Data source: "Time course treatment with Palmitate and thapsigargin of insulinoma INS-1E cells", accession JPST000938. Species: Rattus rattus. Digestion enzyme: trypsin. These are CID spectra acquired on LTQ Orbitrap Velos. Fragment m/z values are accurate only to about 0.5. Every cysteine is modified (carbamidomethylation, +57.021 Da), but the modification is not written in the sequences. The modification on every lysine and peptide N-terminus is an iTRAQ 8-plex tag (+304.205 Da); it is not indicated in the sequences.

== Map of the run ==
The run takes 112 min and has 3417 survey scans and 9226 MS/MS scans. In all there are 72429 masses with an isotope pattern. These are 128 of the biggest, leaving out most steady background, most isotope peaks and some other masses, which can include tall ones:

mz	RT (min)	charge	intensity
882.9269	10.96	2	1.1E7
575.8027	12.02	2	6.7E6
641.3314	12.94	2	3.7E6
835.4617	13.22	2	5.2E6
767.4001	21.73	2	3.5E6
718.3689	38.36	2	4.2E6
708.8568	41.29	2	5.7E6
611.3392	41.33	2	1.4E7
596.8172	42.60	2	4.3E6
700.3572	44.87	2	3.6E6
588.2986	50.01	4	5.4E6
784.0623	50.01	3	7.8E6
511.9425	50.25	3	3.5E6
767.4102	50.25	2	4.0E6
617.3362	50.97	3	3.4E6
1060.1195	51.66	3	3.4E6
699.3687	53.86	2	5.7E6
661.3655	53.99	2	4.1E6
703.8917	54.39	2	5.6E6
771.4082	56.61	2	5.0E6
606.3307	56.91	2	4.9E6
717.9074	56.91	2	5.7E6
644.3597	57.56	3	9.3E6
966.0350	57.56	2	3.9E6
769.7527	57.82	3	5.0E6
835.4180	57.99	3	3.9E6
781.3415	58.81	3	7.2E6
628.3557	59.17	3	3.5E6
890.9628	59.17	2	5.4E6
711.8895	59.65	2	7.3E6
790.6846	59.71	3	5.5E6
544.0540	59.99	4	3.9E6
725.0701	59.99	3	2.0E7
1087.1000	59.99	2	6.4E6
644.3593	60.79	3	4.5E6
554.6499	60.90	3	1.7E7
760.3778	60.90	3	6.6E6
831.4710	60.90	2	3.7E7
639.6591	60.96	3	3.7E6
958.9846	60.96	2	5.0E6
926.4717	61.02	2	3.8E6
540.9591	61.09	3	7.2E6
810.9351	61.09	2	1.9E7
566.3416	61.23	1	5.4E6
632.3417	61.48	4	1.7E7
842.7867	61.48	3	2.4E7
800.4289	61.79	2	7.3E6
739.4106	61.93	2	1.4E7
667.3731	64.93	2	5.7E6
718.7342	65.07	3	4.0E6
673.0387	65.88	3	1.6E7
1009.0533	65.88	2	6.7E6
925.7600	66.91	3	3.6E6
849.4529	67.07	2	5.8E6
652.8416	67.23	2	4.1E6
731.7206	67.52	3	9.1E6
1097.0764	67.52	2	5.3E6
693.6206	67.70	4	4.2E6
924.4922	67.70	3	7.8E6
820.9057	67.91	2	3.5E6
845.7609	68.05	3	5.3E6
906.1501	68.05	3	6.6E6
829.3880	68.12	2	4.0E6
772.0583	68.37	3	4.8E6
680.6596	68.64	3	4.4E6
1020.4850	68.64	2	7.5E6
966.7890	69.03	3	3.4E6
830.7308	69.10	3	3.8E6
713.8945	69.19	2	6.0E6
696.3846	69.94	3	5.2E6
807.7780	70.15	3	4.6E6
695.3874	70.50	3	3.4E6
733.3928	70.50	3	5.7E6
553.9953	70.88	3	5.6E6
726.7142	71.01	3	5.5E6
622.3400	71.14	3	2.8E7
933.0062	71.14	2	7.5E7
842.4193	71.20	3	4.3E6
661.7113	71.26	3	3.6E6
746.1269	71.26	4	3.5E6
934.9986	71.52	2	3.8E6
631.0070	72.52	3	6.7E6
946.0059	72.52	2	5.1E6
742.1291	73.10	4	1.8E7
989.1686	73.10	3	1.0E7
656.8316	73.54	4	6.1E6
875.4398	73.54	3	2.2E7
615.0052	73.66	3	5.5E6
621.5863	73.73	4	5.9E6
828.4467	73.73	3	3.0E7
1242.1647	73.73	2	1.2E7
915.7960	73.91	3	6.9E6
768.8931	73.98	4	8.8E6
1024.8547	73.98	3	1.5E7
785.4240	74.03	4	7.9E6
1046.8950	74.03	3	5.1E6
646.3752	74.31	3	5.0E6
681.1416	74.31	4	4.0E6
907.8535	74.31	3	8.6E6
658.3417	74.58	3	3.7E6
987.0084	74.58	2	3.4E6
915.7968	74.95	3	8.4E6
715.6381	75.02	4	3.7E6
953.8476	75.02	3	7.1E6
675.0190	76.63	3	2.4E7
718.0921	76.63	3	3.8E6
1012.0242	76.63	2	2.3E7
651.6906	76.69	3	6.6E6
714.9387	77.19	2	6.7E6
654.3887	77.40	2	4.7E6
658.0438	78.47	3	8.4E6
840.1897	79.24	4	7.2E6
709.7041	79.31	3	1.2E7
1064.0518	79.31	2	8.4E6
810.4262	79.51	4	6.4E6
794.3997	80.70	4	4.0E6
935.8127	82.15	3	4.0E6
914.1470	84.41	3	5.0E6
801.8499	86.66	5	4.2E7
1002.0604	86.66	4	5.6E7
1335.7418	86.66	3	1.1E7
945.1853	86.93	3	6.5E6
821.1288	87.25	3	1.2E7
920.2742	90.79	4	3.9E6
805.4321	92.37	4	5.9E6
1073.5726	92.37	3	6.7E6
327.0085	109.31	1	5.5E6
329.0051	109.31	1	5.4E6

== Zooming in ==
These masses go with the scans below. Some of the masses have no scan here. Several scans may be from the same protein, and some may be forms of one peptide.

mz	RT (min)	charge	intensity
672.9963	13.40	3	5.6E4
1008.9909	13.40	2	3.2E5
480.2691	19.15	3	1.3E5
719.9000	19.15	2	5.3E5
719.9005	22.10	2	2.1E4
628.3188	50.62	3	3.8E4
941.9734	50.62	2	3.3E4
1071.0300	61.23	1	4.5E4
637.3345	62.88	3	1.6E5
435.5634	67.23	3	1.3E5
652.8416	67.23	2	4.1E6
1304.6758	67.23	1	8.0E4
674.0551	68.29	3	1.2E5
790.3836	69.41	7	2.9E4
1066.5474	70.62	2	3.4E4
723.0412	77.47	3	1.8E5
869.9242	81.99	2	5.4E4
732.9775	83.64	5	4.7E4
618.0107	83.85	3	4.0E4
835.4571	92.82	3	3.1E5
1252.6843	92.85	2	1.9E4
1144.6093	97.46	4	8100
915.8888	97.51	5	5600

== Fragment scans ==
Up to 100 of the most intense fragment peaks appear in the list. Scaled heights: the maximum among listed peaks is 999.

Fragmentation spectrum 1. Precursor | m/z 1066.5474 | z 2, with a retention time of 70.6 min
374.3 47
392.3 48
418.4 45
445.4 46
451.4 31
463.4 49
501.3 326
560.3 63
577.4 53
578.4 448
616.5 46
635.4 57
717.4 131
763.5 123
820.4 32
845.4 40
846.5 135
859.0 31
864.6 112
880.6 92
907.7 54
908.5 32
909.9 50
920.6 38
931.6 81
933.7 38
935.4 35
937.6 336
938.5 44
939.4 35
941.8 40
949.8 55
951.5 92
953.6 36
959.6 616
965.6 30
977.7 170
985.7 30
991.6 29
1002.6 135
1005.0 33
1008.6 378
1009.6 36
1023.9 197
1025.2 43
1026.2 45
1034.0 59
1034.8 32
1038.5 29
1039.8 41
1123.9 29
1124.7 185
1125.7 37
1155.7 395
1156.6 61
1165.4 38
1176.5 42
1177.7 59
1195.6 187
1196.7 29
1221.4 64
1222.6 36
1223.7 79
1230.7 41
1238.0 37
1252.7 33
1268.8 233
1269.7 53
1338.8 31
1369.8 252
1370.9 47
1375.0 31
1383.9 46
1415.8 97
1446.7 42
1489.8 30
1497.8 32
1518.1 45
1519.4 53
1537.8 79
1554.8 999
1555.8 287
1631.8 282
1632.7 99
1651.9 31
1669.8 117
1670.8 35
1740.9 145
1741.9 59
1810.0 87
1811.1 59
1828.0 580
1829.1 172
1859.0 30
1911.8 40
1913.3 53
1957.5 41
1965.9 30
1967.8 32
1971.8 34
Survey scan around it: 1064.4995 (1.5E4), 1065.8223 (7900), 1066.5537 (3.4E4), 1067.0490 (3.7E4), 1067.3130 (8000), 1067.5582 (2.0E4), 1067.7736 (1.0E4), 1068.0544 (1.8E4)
Possible peptides:
#1 SADGQTLFAGYTDNLVR: 99%
Peak labels: y4 = 501.3 | y5 = 616.5 | y6 = 717.4 | y7 = 880.6 | y8 = 937.6 | y9 = 1008.6 | y10 = 1155.7 | y11 = 1268.8 | y12 = 1369.8 | y13 = 1497.8 | y14 = 1554.8 | y15 = 1669.8 | y16 = 1740.9 | b1 = 392.3 | b2 = 463.4 | b3 = 578.4 | b4 = 635.4 | b5 = 763.5 | b6 = 864.6 | b7 = 977.7 | b8 = 1124.7 | b9 = 1195.6 | b10 = 1252.7 | b11 = 1415.8 | b13 = 1631.8 | b15 = 1859.0 | y8-NH3 = 920.6 | y9-NH3 = 991.6 | y14-NH3 = 1537.8 | y15-H2O = 1651.9 | b2-H2O = 445.4 | b3-H2O = 560.3 | b6-H2O = 846.5 | b7-H2O = 959.6 | b9-H2O = 1177.7 | y8 M+1 = 938.5 | y9 M+1 = 1009.6 | b8 M+1 = 1125.7 | y10 M+1 = 1156.6 | b9 M+1 = 1196.7 | y11 M+1 = 1269.7 | y12 M+1 = 1370.9 | y14 M+1 = 1555.8 | b13 M+1 = 1632.7 | y15 M+1 = 1670.8 | y16 M+1 = 1741.9

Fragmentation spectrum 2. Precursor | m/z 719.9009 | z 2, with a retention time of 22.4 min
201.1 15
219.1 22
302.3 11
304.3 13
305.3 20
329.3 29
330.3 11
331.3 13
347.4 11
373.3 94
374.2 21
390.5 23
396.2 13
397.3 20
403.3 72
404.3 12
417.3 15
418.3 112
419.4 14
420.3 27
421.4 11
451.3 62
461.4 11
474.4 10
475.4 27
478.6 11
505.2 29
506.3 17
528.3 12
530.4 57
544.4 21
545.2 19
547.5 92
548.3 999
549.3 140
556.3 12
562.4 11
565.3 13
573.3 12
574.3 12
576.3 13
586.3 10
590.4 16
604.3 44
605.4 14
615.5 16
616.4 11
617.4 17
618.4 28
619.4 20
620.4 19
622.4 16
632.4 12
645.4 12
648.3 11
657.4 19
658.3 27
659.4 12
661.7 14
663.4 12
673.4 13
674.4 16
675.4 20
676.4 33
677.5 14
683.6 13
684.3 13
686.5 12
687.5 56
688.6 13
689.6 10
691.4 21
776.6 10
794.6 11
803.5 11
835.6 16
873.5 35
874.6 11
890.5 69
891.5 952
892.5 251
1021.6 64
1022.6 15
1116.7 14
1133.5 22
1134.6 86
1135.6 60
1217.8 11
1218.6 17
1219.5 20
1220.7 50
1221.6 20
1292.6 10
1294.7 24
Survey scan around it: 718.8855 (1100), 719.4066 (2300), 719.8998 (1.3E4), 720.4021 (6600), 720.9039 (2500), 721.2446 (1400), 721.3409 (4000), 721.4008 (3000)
Possible peptides:
#1 IGEDGDPK: 95%
Peak labels: y1 = 451.3 | y2 = 548.3 | y7 = 1021.6 | b1 = 418.3 | b2 = 475.4 | b3 = 604.3 | b6 = 891.5 | y2-H2O = 530.4 | b6-H2O = 873.5 | a1 = 390.5 | a4 = 691.4 | b1 M+1 = 419.4 | y2 M+1 = 549.3 | b3 M+1 = 605.4 | b6-H2O M+1 = 874.6 | b6 M+1 = 892.5 | y7 M+1 = 1022.6

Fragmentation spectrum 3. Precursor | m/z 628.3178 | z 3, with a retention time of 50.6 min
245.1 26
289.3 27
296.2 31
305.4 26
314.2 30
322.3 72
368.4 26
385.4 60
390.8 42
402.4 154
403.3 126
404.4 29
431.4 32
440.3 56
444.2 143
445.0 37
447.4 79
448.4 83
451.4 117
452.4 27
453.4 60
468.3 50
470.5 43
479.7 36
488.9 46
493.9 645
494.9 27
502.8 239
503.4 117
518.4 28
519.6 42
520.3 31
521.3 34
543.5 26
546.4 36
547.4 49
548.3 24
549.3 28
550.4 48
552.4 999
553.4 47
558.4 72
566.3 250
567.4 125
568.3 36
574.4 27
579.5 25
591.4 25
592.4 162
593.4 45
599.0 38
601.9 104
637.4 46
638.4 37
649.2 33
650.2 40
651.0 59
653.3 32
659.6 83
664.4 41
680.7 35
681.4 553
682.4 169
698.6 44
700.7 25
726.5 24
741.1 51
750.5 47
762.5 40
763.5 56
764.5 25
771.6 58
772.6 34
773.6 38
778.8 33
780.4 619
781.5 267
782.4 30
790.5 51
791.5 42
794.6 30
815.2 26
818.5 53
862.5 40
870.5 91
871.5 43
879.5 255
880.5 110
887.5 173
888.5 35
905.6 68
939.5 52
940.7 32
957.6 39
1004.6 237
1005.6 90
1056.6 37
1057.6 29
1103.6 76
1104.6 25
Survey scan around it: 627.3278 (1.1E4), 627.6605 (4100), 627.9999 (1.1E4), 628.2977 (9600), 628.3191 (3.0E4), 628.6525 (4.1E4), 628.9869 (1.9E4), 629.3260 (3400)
Possible peptides:
#1 SEAPESVVVDYNNR: 99%
Peak labels: y2 = 289.3 | y4 = 566.3 | y5 = 681.4 | y6 = 780.4 | y7 = 879.5 | b2 = 521.3 | b3 = 592.4 | b5 = 818.5 | b6 = 905.6 | b7 = 1004.6 | b7++ = 502.8 | b8 = 1103.6 | b8++ = 552.4 | b9++ = 601.9 | b10++ = 659.6 | b6-H2O = 887.5 | b7-H2O++ = 493.9 | y4 M+1 = 567.4 | b3 M+1 = 593.4 | y5 M+1 = 682.4 | y6 M+1 = 781.5 | y7 M+1 = 880.5 | b6-H2O M+1 = 888.5 | b7 M+1 = 1005.6 | b8 M+1 = 1104.6

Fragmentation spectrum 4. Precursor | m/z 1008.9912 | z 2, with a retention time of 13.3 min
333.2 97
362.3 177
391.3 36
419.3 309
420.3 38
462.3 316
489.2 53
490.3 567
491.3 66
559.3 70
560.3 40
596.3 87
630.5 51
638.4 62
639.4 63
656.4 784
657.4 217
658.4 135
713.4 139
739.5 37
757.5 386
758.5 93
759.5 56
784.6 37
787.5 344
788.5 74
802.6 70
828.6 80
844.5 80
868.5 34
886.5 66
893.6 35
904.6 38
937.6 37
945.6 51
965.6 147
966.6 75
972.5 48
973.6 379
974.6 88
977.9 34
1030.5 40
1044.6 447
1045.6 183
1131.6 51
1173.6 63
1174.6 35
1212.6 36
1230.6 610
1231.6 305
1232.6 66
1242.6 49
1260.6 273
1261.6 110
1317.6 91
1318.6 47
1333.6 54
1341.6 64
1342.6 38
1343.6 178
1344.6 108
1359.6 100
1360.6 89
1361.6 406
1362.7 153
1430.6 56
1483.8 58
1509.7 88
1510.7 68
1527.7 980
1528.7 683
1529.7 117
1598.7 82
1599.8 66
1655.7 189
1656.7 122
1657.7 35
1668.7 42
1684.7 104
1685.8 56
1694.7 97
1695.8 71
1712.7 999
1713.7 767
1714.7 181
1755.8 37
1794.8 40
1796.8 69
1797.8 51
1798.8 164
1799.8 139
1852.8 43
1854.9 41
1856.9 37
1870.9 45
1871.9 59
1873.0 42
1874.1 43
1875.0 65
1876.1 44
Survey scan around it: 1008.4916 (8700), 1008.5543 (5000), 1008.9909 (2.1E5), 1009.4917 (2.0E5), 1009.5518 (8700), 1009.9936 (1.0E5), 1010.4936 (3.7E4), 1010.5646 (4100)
Possible peptides:
#1 GGAPAEGEGTETPPEASR: 99%
Peak labels: y3 = 333.2 | y5 = 559.3 | y6 = 656.4 | y7 = 757.5 | y8 = 886.5 | y10 = 1044.6 | y11 = 1173.6 | y12 = 1230.6 | y13 = 1359.6 | y14 = 1430.6 | y15 = 1527.7 | y16 = 1598.7 | y17 = 1655.7 | y17++ = 828.6 | b1 = 362.3 | b2 = 419.3 | b3 = 490.3 | b5 = 658.4 | b6 = 787.5 | b7 = 844.5 | b8 = 973.6 | b9 = 1030.5 | b10 = 1131.6 | b11 = 1260.6 | b12 = 1361.6 | b15 = 1684.7 | b16 = 1755.8 | y6-H2O = 638.4 | y6-NH3 = 639.4 | y8-H2O = 868.5 | y12-H2O = 1212.6 | y13-H2O = 1341.6 | y15-H2O = 1509.7 | b11-H2O = 1242.6 | b12-H2O = 1343.6 | a2 = 391.3 | a5 = 630.5 | a8 = 945.6 | y4 or a3 = 462.3 | b2 M+1 = 420.3 | b3 M+1 = 491.3 | y6 M+1 = 657.4 | y7 M+1 = 758.5 | b6 M+1 = 788.5 | b8 M+1 = 974.6 | y10 M+1 = 1045.6 | y11 M+1 = 1174.6 | y12 M+1 = 1231.6 | b11 M+1 = 1261.6 | b12-H2O M+1 = 1344.6 | y13 M+1 = 1360.6 | b12 M+1 = 1362.7 | y15 M+1 = 1528.7 | y16 M+1 = 1599.8 | y17 M+1 = 1656.7 | b15 M+1 = 1685.8

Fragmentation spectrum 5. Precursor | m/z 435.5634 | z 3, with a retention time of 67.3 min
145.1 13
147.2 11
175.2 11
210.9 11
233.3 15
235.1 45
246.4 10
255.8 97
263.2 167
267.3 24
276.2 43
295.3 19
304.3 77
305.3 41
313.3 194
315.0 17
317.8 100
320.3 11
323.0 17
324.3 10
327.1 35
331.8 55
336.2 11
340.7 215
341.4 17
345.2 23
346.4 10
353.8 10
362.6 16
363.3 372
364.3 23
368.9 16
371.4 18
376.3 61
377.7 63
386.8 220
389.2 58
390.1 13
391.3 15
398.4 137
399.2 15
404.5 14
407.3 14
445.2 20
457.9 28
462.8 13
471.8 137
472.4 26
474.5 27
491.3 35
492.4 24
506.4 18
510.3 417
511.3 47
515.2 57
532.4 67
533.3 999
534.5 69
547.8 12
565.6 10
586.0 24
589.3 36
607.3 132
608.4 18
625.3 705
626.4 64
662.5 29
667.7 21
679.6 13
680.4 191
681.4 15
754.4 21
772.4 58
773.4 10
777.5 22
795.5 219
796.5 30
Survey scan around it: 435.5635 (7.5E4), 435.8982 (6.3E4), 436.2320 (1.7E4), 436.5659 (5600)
Possible peptides:
#1 DLFDFSTR: 99%
Peak labels: y2 = 276.2 | y3 = 363.3 | y4 = 510.3 | y4++ = 255.8 | y5 = 625.3 | y5++ = 313.3 | y6 = 772.4 | y6++ = 386.8 | b2 = 533.3 | b3 = 680.4 | b3++ = 340.7 | b4 = 795.5 | b4++ = 398.4 | b5++ = 471.8 | y5-H2O = 607.3 | y6-H2O = 754.4 | b3-H2O = 662.5 | y3 M+1 = 364.3 | y4 M+1 = 511.3 | b2 M+1 = 534.5 | y5-H2O M+1 = 608.4 | y5 M+1 = 626.4 | b3 M+1 = 681.4 | y6 M+1 = 773.4 | b4 M+1 = 796.5

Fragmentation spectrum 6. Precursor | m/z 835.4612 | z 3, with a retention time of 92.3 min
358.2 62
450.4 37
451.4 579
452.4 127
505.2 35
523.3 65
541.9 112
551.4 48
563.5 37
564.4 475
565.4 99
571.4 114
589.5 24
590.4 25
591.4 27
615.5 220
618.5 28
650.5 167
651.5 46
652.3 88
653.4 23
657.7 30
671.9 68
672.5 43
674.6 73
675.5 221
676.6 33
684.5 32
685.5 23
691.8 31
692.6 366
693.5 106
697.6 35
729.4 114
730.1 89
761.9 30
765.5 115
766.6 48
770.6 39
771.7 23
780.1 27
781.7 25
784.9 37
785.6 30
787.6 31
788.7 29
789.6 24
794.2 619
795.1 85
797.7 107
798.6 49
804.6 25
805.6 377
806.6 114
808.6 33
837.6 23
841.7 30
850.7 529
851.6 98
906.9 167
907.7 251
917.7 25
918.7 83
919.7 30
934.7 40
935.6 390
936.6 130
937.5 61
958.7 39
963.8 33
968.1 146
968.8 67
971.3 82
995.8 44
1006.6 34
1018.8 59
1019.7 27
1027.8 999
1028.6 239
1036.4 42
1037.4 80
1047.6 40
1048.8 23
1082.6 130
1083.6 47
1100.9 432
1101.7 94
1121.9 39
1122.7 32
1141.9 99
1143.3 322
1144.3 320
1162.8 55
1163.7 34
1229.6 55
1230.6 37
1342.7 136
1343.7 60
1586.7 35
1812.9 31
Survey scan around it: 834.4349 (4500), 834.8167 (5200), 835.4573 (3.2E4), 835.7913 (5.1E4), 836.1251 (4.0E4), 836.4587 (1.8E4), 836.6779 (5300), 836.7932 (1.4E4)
Possible peptides:
#1 M(+15.99)VVDAVM(+31.99)MLDELLQLK: 50%
#2 M(+15.99)VVDAVMM(+31.99)LDELLQLK: 40%
The doubt is over which residue is modified.
Peak labels, assuming the first: y1 = 451.4 | y2 = 564.4 | y3 = 692.6 | y4 = 805.6 | y5 = 918.7 | y7 = 1162.8 | b2 = 551.4 | b3 = 650.5 | b4 = 765.5 | b6 = 935.6 | b8 = 1229.6 | b8++ = 615.5 | b9 = 1342.7 | b10++ = 729.4 | b11 = 1586.7 | b11++ = 794.2 | b12++ = 850.7 | b13 = 1812.9 | b13++ = 906.9 | b14++ = 971.3 | b15++ = 1027.8 | y3-H2O = 674.6 | y3-NH3 = 675.5 | y4-H2O = 787.6 | y2 M+1 = 565.4 | b3 M+1 = 651.5 | y3-NH3 M+1 = 676.6 | y3 M+1 = 693.5 | b4 M+1 = 766.6 | y4 M+1 = 806.6 | y5 M+1 = 919.7 | b6 M+1 = 936.6 | y7 M+1 = 1163.7 | b8 M+1 = 1230.6 | b9 M+1 = 1343.7

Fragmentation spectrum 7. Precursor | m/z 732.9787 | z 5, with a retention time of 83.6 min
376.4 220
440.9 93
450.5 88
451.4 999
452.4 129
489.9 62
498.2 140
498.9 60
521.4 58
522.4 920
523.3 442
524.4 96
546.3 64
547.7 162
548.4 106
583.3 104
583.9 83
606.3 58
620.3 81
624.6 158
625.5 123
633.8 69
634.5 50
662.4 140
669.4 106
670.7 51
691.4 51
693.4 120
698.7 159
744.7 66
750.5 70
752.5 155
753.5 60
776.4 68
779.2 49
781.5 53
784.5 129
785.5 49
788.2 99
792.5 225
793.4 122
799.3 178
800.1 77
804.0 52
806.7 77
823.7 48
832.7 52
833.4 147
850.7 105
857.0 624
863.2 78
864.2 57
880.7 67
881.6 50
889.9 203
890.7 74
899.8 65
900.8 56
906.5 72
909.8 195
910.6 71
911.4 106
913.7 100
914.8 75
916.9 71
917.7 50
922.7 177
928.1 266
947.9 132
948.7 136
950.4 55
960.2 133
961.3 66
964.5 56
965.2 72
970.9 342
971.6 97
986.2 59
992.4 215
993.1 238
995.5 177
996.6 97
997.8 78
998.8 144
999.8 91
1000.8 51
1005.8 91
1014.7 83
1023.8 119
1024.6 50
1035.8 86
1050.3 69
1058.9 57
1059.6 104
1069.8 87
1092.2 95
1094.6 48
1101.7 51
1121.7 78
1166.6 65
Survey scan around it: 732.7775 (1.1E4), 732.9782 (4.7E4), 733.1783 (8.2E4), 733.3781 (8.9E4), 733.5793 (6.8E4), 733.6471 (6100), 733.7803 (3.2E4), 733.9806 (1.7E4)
Possible peptides:
#1 AFTQQDVATFSELTGDANPLHLSEDFAK: 99%
Peak labels: y1 = 451.4 | y2 = 522.4 | y3 = 669.4 | y4 = 784.5 | y11++ = 788.2 | y14++ = 909.8 | y15++ = 960.2 | y24+++ = 970.9 | b1 = 376.4 | b3 = 624.6 | b4 = 752.5 | b6 = 995.5 | b7 = 1094.6 | b14++ = 922.7 | b18-H2O++ = 1092.2 | y5 or b14-H2O++ = 913.7 | y1 M+1 = 452.4 | b4 M+1 = 753.5 | y4 M+1 = 785.5 | b6 M+1 = 996.6

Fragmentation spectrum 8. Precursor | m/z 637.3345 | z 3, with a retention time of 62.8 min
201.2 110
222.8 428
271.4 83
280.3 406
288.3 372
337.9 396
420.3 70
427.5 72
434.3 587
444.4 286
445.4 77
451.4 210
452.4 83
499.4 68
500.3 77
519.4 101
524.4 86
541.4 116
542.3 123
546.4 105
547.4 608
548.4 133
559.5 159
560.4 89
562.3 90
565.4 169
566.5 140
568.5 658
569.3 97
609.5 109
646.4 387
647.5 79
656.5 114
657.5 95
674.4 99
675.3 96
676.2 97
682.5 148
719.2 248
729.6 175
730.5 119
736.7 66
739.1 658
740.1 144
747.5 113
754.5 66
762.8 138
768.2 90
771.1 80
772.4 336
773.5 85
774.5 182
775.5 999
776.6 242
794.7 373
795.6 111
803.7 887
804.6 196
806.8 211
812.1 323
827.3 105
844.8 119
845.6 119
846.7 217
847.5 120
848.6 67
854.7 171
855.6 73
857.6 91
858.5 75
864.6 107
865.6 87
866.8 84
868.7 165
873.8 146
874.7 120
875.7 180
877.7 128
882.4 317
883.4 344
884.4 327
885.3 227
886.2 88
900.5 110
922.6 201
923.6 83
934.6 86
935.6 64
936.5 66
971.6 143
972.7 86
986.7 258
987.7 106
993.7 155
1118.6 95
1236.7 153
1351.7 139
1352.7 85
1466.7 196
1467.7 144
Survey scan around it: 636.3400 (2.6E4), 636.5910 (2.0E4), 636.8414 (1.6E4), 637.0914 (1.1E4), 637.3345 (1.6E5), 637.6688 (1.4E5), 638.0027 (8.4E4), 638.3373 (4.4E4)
Possible peptides:
#1 ELVEFAQDDDRLR: 99%
Peak labels: y2 = 288.3 | y3 = 444.4 | y3++ = 222.8 | y4 = 559.5 | y4++ = 280.3 | y5 = 674.4 | y5++ = 337.9 | y9++ = 568.5 | y11++ = 682.5 | y12++ = 739.1 | b1 = 434.3 | b2 = 547.4 | b3 = 646.4 | b4 = 775.5 | b5 = 922.6 | b6 = 993.7 | b8 = 1236.7 | b9 = 1351.7 | b10 = 1466.7 | b11++ = 812.1 | b12++ = 868.7 | y3-NH3 = 427.5 | y4-H2O = 541.4 | y5-H2O = 656.5 | y7-NH3 = 900.5 | y9-NH3 = 1118.6 | a2 = 519.4 | a4 = 747.5 | y3 M+1 = 445.4 | b2 M+1 = 548.4 | b3 M+1 = 647.5 | b4 M+1 = 776.6 | b5 M+1 = 923.6 | b9 M+1 = 1352.7 | b10 M+1 = 1467.7

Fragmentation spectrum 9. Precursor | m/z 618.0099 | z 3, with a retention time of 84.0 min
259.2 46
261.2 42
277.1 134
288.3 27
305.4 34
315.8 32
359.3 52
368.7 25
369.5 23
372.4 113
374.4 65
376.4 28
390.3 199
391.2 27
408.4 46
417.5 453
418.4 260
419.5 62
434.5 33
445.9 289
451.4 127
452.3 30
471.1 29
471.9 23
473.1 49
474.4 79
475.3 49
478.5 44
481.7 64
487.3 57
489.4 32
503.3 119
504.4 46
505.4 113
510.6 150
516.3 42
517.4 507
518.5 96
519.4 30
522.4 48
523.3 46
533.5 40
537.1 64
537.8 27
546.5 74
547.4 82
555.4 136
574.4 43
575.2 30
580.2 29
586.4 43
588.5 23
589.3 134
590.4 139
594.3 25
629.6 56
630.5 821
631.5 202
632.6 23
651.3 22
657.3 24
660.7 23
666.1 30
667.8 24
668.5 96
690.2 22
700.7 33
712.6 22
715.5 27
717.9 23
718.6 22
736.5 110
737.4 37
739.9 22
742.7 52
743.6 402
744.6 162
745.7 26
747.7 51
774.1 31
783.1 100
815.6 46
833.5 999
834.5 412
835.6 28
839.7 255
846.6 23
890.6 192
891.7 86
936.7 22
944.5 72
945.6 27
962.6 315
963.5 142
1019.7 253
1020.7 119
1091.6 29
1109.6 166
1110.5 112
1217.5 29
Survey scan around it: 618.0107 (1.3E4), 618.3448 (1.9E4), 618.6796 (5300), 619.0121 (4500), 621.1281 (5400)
Possible peptides:
#1 LVILM(+15.99)EPFDDALR: 99%
Peak labels: y2 = 288.3 | y3 = 359.3 | y4 = 474.4 | y5 = 589.3 | y6 = 736.5 | y7 = 833.5 | y7++ = 417.5 | y8 = 962.6 | y9 = 1109.6 | y9++ = 555.4 | y11++ = 668.5 | b2 = 517.4 | b3 = 630.5 | b4 = 743.6 | b4++ = 372.4 | b5 = 890.6 | b5++ = 445.9 | b6 = 1019.7 | b6++ = 510.6 | b11++ = 783.1 | b12++ = 839.7 | a1 = 390.3 | b2 M+1 = 518.5 | b3 M+1 = 631.5 | y6 M+1 = 737.4 | b4 M+1 = 744.6 | y7 M+1 = 834.5 | b5 M+1 = 891.7 | y8 M+1 = 963.5 | b6 M+1 = 1020.7 | y9 M+1 = 1110.5

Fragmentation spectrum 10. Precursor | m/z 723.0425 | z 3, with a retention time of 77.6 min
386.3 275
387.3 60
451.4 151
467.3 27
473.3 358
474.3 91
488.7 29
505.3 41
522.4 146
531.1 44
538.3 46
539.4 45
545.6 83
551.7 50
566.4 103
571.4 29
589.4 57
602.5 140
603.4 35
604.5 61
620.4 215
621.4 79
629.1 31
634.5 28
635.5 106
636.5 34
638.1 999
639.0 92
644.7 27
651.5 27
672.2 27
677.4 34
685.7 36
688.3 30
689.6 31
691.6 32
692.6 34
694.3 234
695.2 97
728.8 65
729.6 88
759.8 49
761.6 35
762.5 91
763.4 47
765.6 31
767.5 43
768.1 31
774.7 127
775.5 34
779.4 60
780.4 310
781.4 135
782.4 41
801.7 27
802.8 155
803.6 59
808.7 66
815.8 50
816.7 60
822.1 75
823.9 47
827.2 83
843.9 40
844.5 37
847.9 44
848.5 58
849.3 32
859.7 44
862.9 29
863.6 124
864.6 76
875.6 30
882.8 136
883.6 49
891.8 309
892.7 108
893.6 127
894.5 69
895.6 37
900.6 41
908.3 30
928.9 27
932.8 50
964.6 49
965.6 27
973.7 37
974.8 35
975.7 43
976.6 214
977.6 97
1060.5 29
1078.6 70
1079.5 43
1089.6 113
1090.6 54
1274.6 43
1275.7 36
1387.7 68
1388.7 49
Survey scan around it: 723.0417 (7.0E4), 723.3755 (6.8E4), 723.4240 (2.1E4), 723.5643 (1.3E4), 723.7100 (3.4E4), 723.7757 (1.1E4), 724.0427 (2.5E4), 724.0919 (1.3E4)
Possible peptides:
#1 TLDGGDIINALCFSPNR: 99%
Peak labels: y3 = 386.3 | y4 = 473.3 | y5 = 620.4 | y6 = 780.4 | y7 = 893.6 | y8 = 964.6 | y9 = 1078.6 | y14++ = 767.5 | b3 = 634.5 | b4 = 691.6 | b6 = 863.6 | b7 = 976.6 | b8 = 1089.6 | b8++ = 545.6 | b10++ = 638.1 | b11++ = 694.3 | b12++ = 774.7 | b14++ = 891.8 | y6-H2O = 762.5 | b14-H2O++ = 882.8 | b9++ or y5-H2O = 602.5 | y3 M+1 = 387.3 | y4 M+1 = 474.3 | y5 M+1 = 621.4 | y6 M+1 = 781.4 | b6 M+1 = 864.6 | y7 M+1 = 894.5 | y8 M+1 = 965.6 | b7 M+1 = 977.6 | y9 M+1 = 1079.5 | b8 M+1 = 1090.6

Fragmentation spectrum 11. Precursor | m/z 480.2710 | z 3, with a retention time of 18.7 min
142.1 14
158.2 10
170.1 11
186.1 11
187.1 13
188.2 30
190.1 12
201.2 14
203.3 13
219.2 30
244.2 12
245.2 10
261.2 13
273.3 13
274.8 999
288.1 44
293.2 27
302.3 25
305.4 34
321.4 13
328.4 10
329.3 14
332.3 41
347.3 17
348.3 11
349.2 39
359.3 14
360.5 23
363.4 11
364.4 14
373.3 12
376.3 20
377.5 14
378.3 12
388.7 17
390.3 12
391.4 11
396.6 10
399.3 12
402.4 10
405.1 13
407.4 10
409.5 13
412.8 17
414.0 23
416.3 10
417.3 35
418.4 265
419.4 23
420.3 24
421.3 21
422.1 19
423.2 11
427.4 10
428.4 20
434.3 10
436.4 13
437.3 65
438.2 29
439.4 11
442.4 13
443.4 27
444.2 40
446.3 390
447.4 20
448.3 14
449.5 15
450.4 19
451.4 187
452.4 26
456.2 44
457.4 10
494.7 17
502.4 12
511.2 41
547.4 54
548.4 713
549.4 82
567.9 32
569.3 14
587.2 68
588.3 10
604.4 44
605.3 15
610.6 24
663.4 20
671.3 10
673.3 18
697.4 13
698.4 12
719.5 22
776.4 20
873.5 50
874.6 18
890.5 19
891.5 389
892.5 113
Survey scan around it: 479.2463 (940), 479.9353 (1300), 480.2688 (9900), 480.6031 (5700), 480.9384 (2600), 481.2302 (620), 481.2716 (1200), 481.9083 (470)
The same neutral mass as scan 2, at another charge, but 4 min earlier. Recurring here: that scan's b3, b6, y1 and y2.
Possible peptides:
#1 IGEDGDPK: 99%
Peak labels: y1 = 451.4 | y2 = 548.4 | y2++ = 274.8 | y3++ = 332.3 | b3 = 604.4 | b4 = 719.5 | b5 = 776.4 | b6 = 891.5 | b6++ = 446.3 | b6-H2O = 873.5 | b6-H2O++ = 437.3 | b1 or y5++ = 418.4 | y1 M+1 = 452.4 | y2 M+1 = 549.4 | b3 M+1 = 605.3 | b6-H2O M+1 = 874.6 | b6 M+1 = 892.5

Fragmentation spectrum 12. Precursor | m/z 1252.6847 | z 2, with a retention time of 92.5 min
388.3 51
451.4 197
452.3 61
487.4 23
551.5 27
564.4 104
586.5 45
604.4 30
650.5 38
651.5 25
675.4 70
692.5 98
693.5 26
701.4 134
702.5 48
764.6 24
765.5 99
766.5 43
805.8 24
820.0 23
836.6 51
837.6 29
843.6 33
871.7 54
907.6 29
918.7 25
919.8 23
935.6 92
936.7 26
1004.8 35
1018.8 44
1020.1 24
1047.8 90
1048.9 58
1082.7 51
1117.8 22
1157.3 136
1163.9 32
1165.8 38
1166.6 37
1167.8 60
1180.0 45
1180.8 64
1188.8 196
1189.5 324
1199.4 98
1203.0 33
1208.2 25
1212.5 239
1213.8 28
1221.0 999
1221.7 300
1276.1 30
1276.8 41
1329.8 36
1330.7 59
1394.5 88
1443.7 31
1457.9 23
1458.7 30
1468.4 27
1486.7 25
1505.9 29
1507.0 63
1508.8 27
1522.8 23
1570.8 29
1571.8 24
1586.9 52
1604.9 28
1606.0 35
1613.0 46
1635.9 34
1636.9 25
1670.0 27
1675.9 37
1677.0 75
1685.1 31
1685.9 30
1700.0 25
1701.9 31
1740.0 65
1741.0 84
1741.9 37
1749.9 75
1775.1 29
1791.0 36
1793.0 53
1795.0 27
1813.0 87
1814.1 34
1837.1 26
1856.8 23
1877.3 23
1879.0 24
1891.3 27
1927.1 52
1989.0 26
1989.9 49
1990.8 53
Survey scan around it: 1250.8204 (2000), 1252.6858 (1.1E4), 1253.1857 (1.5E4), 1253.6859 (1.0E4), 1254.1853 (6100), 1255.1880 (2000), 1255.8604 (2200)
Possible peptides:
#1 M(+15.99)VVDAVMM(+31.99)LDELLQLK: 50%
#2 M(+15.99)VVDAVM(+31.99)MLDELLQLK: 35%
The doubt is over which residue is modified.
Peak labels, assuming the first: y1 = 451.4 | y2 = 564.4 | y3 = 692.5 | y5 = 918.7 | y6 = 1047.8 | y12 = 1740.0 | b1 = 452.3 | b2 = 551.5 | b3 = 650.5 | b4 = 765.5 | b6 = 935.6 | b10 = 1457.9 | b11 = 1586.9 | b12 = 1700.0 | b13 = 1813.0 | y3-NH3 = 675.4 | y13-H2O = 1837.1 | b13-H2O = 1795.0 | a6 = 907.6 | y3 M+1 = 693.5 | b4 M+1 = 766.5 | b6 M+1 = 936.7 | y6 M+1 = 1048.9 | y12 M+1 = 1741.0 | b13 M+1 = 1814.1

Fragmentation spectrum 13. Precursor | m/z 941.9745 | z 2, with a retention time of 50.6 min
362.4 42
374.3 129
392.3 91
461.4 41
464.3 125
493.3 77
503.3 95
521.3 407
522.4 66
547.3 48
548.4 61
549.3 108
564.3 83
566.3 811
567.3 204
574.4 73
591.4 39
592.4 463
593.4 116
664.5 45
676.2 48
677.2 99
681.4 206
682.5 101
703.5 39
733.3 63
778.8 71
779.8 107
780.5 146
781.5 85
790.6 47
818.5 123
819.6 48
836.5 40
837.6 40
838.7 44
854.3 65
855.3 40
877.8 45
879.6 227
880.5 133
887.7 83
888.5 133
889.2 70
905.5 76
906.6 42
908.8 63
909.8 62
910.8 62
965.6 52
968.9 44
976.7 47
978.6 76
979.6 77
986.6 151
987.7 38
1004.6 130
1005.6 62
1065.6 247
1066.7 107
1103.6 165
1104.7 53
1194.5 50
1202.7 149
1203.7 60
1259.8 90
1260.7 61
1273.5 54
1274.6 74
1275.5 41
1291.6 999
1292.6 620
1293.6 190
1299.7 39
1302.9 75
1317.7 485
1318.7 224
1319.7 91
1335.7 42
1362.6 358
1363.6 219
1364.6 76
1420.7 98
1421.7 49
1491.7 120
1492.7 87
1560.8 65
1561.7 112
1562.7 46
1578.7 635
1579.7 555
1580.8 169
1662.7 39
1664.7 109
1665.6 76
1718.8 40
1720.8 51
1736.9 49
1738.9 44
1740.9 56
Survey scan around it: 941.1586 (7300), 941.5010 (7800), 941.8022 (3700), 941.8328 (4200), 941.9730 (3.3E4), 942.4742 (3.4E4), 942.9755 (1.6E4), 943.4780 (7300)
Same neutral mass as scan 3, in a different charge state and at about the same time. Recurring here: that scan's b5, b6, b7, b8, y4, y5, y6 and y7.
Possible peptides:
#1 SEAPESVVVDYNNR: 99%
Peak labels: y4 = 566.3 | y5 = 681.4 | y6 = 780.5 | y7 = 879.6 | y8 = 978.6 | y9 = 1065.6 | y10 = 1194.5 | y11 = 1291.6 | y12 = 1362.6 | y13 = 1491.7 | b1 = 392.3 | b2 = 521.3 | b3 = 592.4 | b5 = 818.5 | b6 = 905.5 | b7 = 1004.6 | b8 = 1103.6 | b9 = 1202.7 | b10 = 1317.7 | y4-H2O = 548.4 | y4-NH3 = 549.3 | y11-NH3 = 1274.6 | b2-H2O = 503.3 | b3-H2O = 574.4 | b6-NH3 = 888.5 | b7-H2O = 986.6 | b10-H2O = 1299.7 | a2 = 493.3 | a3 = 564.3 | b2 M+1 = 522.4 | y4 M+1 = 567.3 | b3 M+1 = 593.4 | y5 M+1 = 682.5 | y6 M+1 = 781.5 | b5 M+1 = 819.6 | y7 M+1 = 880.5 | b6 M+1 = 906.6 | b7-H2O M+1 = 987.7 | b7 M+1 = 1005.6 | y9 M+1 = 1066.7 | b8 M+1 = 1104.7 | b9 M+1 = 1203.7 | y11-NH3 M+1 = 1275.5 | y11 M+1 = 1292.6 | b10 M+1 = 1318.7 | y12 M+1 = 1363.6 | y13 M+1 = 1492.7

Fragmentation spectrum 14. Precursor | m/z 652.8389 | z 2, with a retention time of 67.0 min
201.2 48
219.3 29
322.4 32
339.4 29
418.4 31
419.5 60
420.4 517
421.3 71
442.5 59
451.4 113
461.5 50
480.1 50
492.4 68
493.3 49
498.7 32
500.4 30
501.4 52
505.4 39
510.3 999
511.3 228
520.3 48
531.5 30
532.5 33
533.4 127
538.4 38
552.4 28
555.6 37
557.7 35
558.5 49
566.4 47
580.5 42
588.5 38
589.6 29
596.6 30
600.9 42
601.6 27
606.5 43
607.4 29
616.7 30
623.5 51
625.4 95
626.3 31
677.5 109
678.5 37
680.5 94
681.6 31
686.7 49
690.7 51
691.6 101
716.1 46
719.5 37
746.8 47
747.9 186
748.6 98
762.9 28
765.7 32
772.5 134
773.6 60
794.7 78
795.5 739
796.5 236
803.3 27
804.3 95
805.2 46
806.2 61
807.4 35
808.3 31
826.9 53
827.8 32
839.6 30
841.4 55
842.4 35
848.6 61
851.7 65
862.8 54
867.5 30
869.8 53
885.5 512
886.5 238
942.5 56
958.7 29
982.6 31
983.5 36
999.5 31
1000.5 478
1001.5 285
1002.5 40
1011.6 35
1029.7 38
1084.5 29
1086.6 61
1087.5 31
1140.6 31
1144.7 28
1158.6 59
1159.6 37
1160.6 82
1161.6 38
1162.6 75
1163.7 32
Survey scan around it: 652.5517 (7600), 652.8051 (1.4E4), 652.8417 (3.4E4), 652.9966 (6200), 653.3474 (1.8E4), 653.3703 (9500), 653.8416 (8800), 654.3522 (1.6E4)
Same neutral mass as scan 5, at another charge and at about the same time. The peaks in common include scan 5's b2, b3, b4, y4, y5 and y6.
Possible peptides:
#1 DLFDFSTR: 99%
Peak labels: y4 = 510.3 | y5 = 625.4 | y6 = 772.5 | y7 = 885.5 | b1 = 420.4 | b2 = 533.4 | b3 = 680.5 | b4 = 795.5 | b5 = 942.5 | b6 = 1029.7 | y4-H2O = 492.4 | y7-H2O = 867.5 | b6-H2O = 1011.6 | a2 = 505.4 | b1 M+1 = 421.3 | y4 M+1 = 511.3 | y5 M+1 = 626.3 | b3 M+1 = 681.6 | y6 M+1 = 773.6 | b4 M+1 = 796.5 | y7 M+1 = 886.5

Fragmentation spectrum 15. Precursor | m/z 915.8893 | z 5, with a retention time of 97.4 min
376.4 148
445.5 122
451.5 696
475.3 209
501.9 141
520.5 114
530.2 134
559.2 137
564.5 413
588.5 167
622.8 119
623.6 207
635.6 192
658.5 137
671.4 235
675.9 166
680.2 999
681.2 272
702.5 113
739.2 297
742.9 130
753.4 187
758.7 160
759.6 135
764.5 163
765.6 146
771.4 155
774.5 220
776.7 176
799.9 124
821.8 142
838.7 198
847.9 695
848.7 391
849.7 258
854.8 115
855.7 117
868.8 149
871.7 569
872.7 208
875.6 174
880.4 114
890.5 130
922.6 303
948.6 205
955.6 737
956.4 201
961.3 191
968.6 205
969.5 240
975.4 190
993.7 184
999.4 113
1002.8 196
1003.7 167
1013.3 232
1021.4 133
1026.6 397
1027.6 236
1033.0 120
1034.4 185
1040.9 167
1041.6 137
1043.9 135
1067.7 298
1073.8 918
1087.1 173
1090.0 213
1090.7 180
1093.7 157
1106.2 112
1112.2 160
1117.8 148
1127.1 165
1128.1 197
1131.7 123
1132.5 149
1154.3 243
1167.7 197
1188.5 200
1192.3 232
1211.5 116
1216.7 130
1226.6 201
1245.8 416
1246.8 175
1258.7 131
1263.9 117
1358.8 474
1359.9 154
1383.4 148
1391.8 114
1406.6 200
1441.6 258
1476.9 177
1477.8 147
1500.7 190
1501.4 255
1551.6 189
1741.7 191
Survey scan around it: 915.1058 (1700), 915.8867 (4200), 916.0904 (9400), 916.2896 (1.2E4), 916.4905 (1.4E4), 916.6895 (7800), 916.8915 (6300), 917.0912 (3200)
Possible peptides:
#1 AVITSLLDQIPEM(+15.99)FADTRETETVFAPVIQAGM(+15.99)EALK: 99%
Peak labels: y1 = 451.5 | y2 = 564.5 | y3 = 635.6 | y4 = 764.5 | y6 = 968.6 | y7++ = 520.5 | y8 = 1167.7 | y11 = 1476.9 | y11++ = 739.2 | y13++ = 847.9 | y18++ = 1128.1 | b1 = 376.4 | b2 = 475.3 | b3 = 588.5 | b5 = 776.7 | b7 = 1002.8 | b8 = 1117.8 | b9 = 1245.8 | b10 = 1358.8 | b10++ = 680.2 | b19++ = 1226.6 | b22++ = 1391.8 | b23++ = 1441.6 | b6-H2O = 871.7 | b6-H2O M+1 = 872.7 | b9 M+1 = 1246.8 | b10 M+1 = 1359.9 | y11 M+1 = 1477.8

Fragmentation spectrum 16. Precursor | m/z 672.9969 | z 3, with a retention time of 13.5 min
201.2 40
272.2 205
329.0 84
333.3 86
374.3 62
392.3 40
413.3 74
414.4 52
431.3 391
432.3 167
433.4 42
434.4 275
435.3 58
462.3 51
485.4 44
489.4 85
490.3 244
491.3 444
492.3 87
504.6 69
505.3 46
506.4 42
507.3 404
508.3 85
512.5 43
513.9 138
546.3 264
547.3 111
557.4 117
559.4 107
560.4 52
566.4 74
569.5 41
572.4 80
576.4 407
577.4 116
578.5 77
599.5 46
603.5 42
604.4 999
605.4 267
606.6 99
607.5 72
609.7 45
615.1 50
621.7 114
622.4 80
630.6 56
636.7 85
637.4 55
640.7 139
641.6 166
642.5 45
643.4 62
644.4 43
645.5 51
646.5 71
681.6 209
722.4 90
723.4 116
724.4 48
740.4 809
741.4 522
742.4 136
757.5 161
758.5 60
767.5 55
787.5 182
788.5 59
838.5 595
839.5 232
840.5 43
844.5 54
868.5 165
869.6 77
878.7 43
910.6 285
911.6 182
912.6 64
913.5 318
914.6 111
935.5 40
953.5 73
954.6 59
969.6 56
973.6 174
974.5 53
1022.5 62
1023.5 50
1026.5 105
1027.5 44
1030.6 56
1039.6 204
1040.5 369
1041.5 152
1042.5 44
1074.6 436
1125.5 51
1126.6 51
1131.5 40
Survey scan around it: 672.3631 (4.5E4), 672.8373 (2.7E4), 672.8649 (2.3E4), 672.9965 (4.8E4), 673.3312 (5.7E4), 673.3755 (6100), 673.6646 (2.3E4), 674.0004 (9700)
Same neutral mass as scan 4, at another charge and at about the same time. Shared peaks include that scan's b6, b7, b8, b9, b10, y3, y5 and y7.
Possible peptides:
#1 GGAPAEGEGTETPPEASR: 99%
Peak labels: y3 = 333.3 | y5 = 559.4 | y6++ = 329.0 | y7 = 757.5 | b3 = 490.3 | b6 = 787.5 | b7 = 844.5 | b8 = 973.6 | b9 = 1030.6 | b10 = 1131.5 | b12++ = 681.6 | y7-NH3 = 740.4 | y8-H2O = 868.5 | b4-H2O = 569.5 | b10-H2O++ = 557.4 | y5 M+1 = 560.4 | y7 M+1 = 758.5 | b6 M+1 = 788.5 | y8-H2O M+1 = 869.6 | b8 M+1 = 974.5

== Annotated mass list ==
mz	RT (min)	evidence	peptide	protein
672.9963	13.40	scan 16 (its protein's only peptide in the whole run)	GGAPAEGEGTETPPEASR	Dnmt3a (rests on one peptide)
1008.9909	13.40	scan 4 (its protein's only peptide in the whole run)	GGAPAEGEGTETPPEASR	Dnmt3a (rests on one peptide)
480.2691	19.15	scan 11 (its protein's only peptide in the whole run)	IGEDGDPK	Rwdd4 (rests on one peptide)
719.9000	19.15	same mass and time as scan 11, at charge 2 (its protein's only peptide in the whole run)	IGEDGDPK	Rwdd4 (rests on one peptide)
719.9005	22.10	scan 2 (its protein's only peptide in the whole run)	IGEDGDPK	Rwdd4 (rests on one peptide)
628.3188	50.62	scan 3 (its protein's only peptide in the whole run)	SEAPESVVVDYNNR	Zbtb10 (rests on one peptide)
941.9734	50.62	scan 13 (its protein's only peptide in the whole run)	SEAPESVVVDYNNR	Zbtb10 (rests on one peptide)
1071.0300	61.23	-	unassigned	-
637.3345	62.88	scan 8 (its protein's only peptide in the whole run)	ELVEFAQDDDRLR	Clint1 (rests on one peptide)
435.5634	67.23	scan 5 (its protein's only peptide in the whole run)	DLFDFSTR	Wdr18 (rests on one peptide)
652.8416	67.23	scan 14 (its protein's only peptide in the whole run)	DLFDFSTR	Wdr18 (rests on one peptide)
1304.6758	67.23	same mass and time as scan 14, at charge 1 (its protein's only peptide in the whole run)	DLFDFSTR	Wdr18 (rests on one peptide)
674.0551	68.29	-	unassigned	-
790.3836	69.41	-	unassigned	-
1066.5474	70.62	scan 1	SADGQTLFAGYTDNLVR	Rack1
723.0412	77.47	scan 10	TLDGGDIINALCFSPNR	Rack1
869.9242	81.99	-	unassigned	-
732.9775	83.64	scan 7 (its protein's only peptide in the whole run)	AFTQQDVATFSELTGDANPLHLSEDFAK	Rpp14 (rests on one peptide)
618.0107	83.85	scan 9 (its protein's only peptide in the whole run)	LVILM(+15.99)EPFDDALR	Acsl6 (rests on one peptide)
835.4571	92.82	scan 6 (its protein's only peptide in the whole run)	M(+15.99)VVDAVM(+31.99)MLDELLQLK (site uncertain)	Cct7 (rests on one peptide)
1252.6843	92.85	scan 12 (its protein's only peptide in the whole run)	M(+15.99)VVDAVMM(+31.99)LDELLQLK (site uncertain)	Cct7 (rests on one peptide)
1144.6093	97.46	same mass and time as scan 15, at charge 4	AVITSLLDQIPEM(+15.99)FADTRETETVFAPVIQAGM(+15.99)EALK	Sec24c
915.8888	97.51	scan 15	AVITSLLDQIPEM(+15.99)FADTRETETVFAPVIQAGM(+15.99)EALK	Sec24c

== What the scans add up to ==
- Scans 1 and 10: 2 peptides of Small ribosomal subunit protein RACK1 (Rack1, P63245, Rattus norvegicus). These scans cover residues 229-245 and 292-308 of its 317 residues.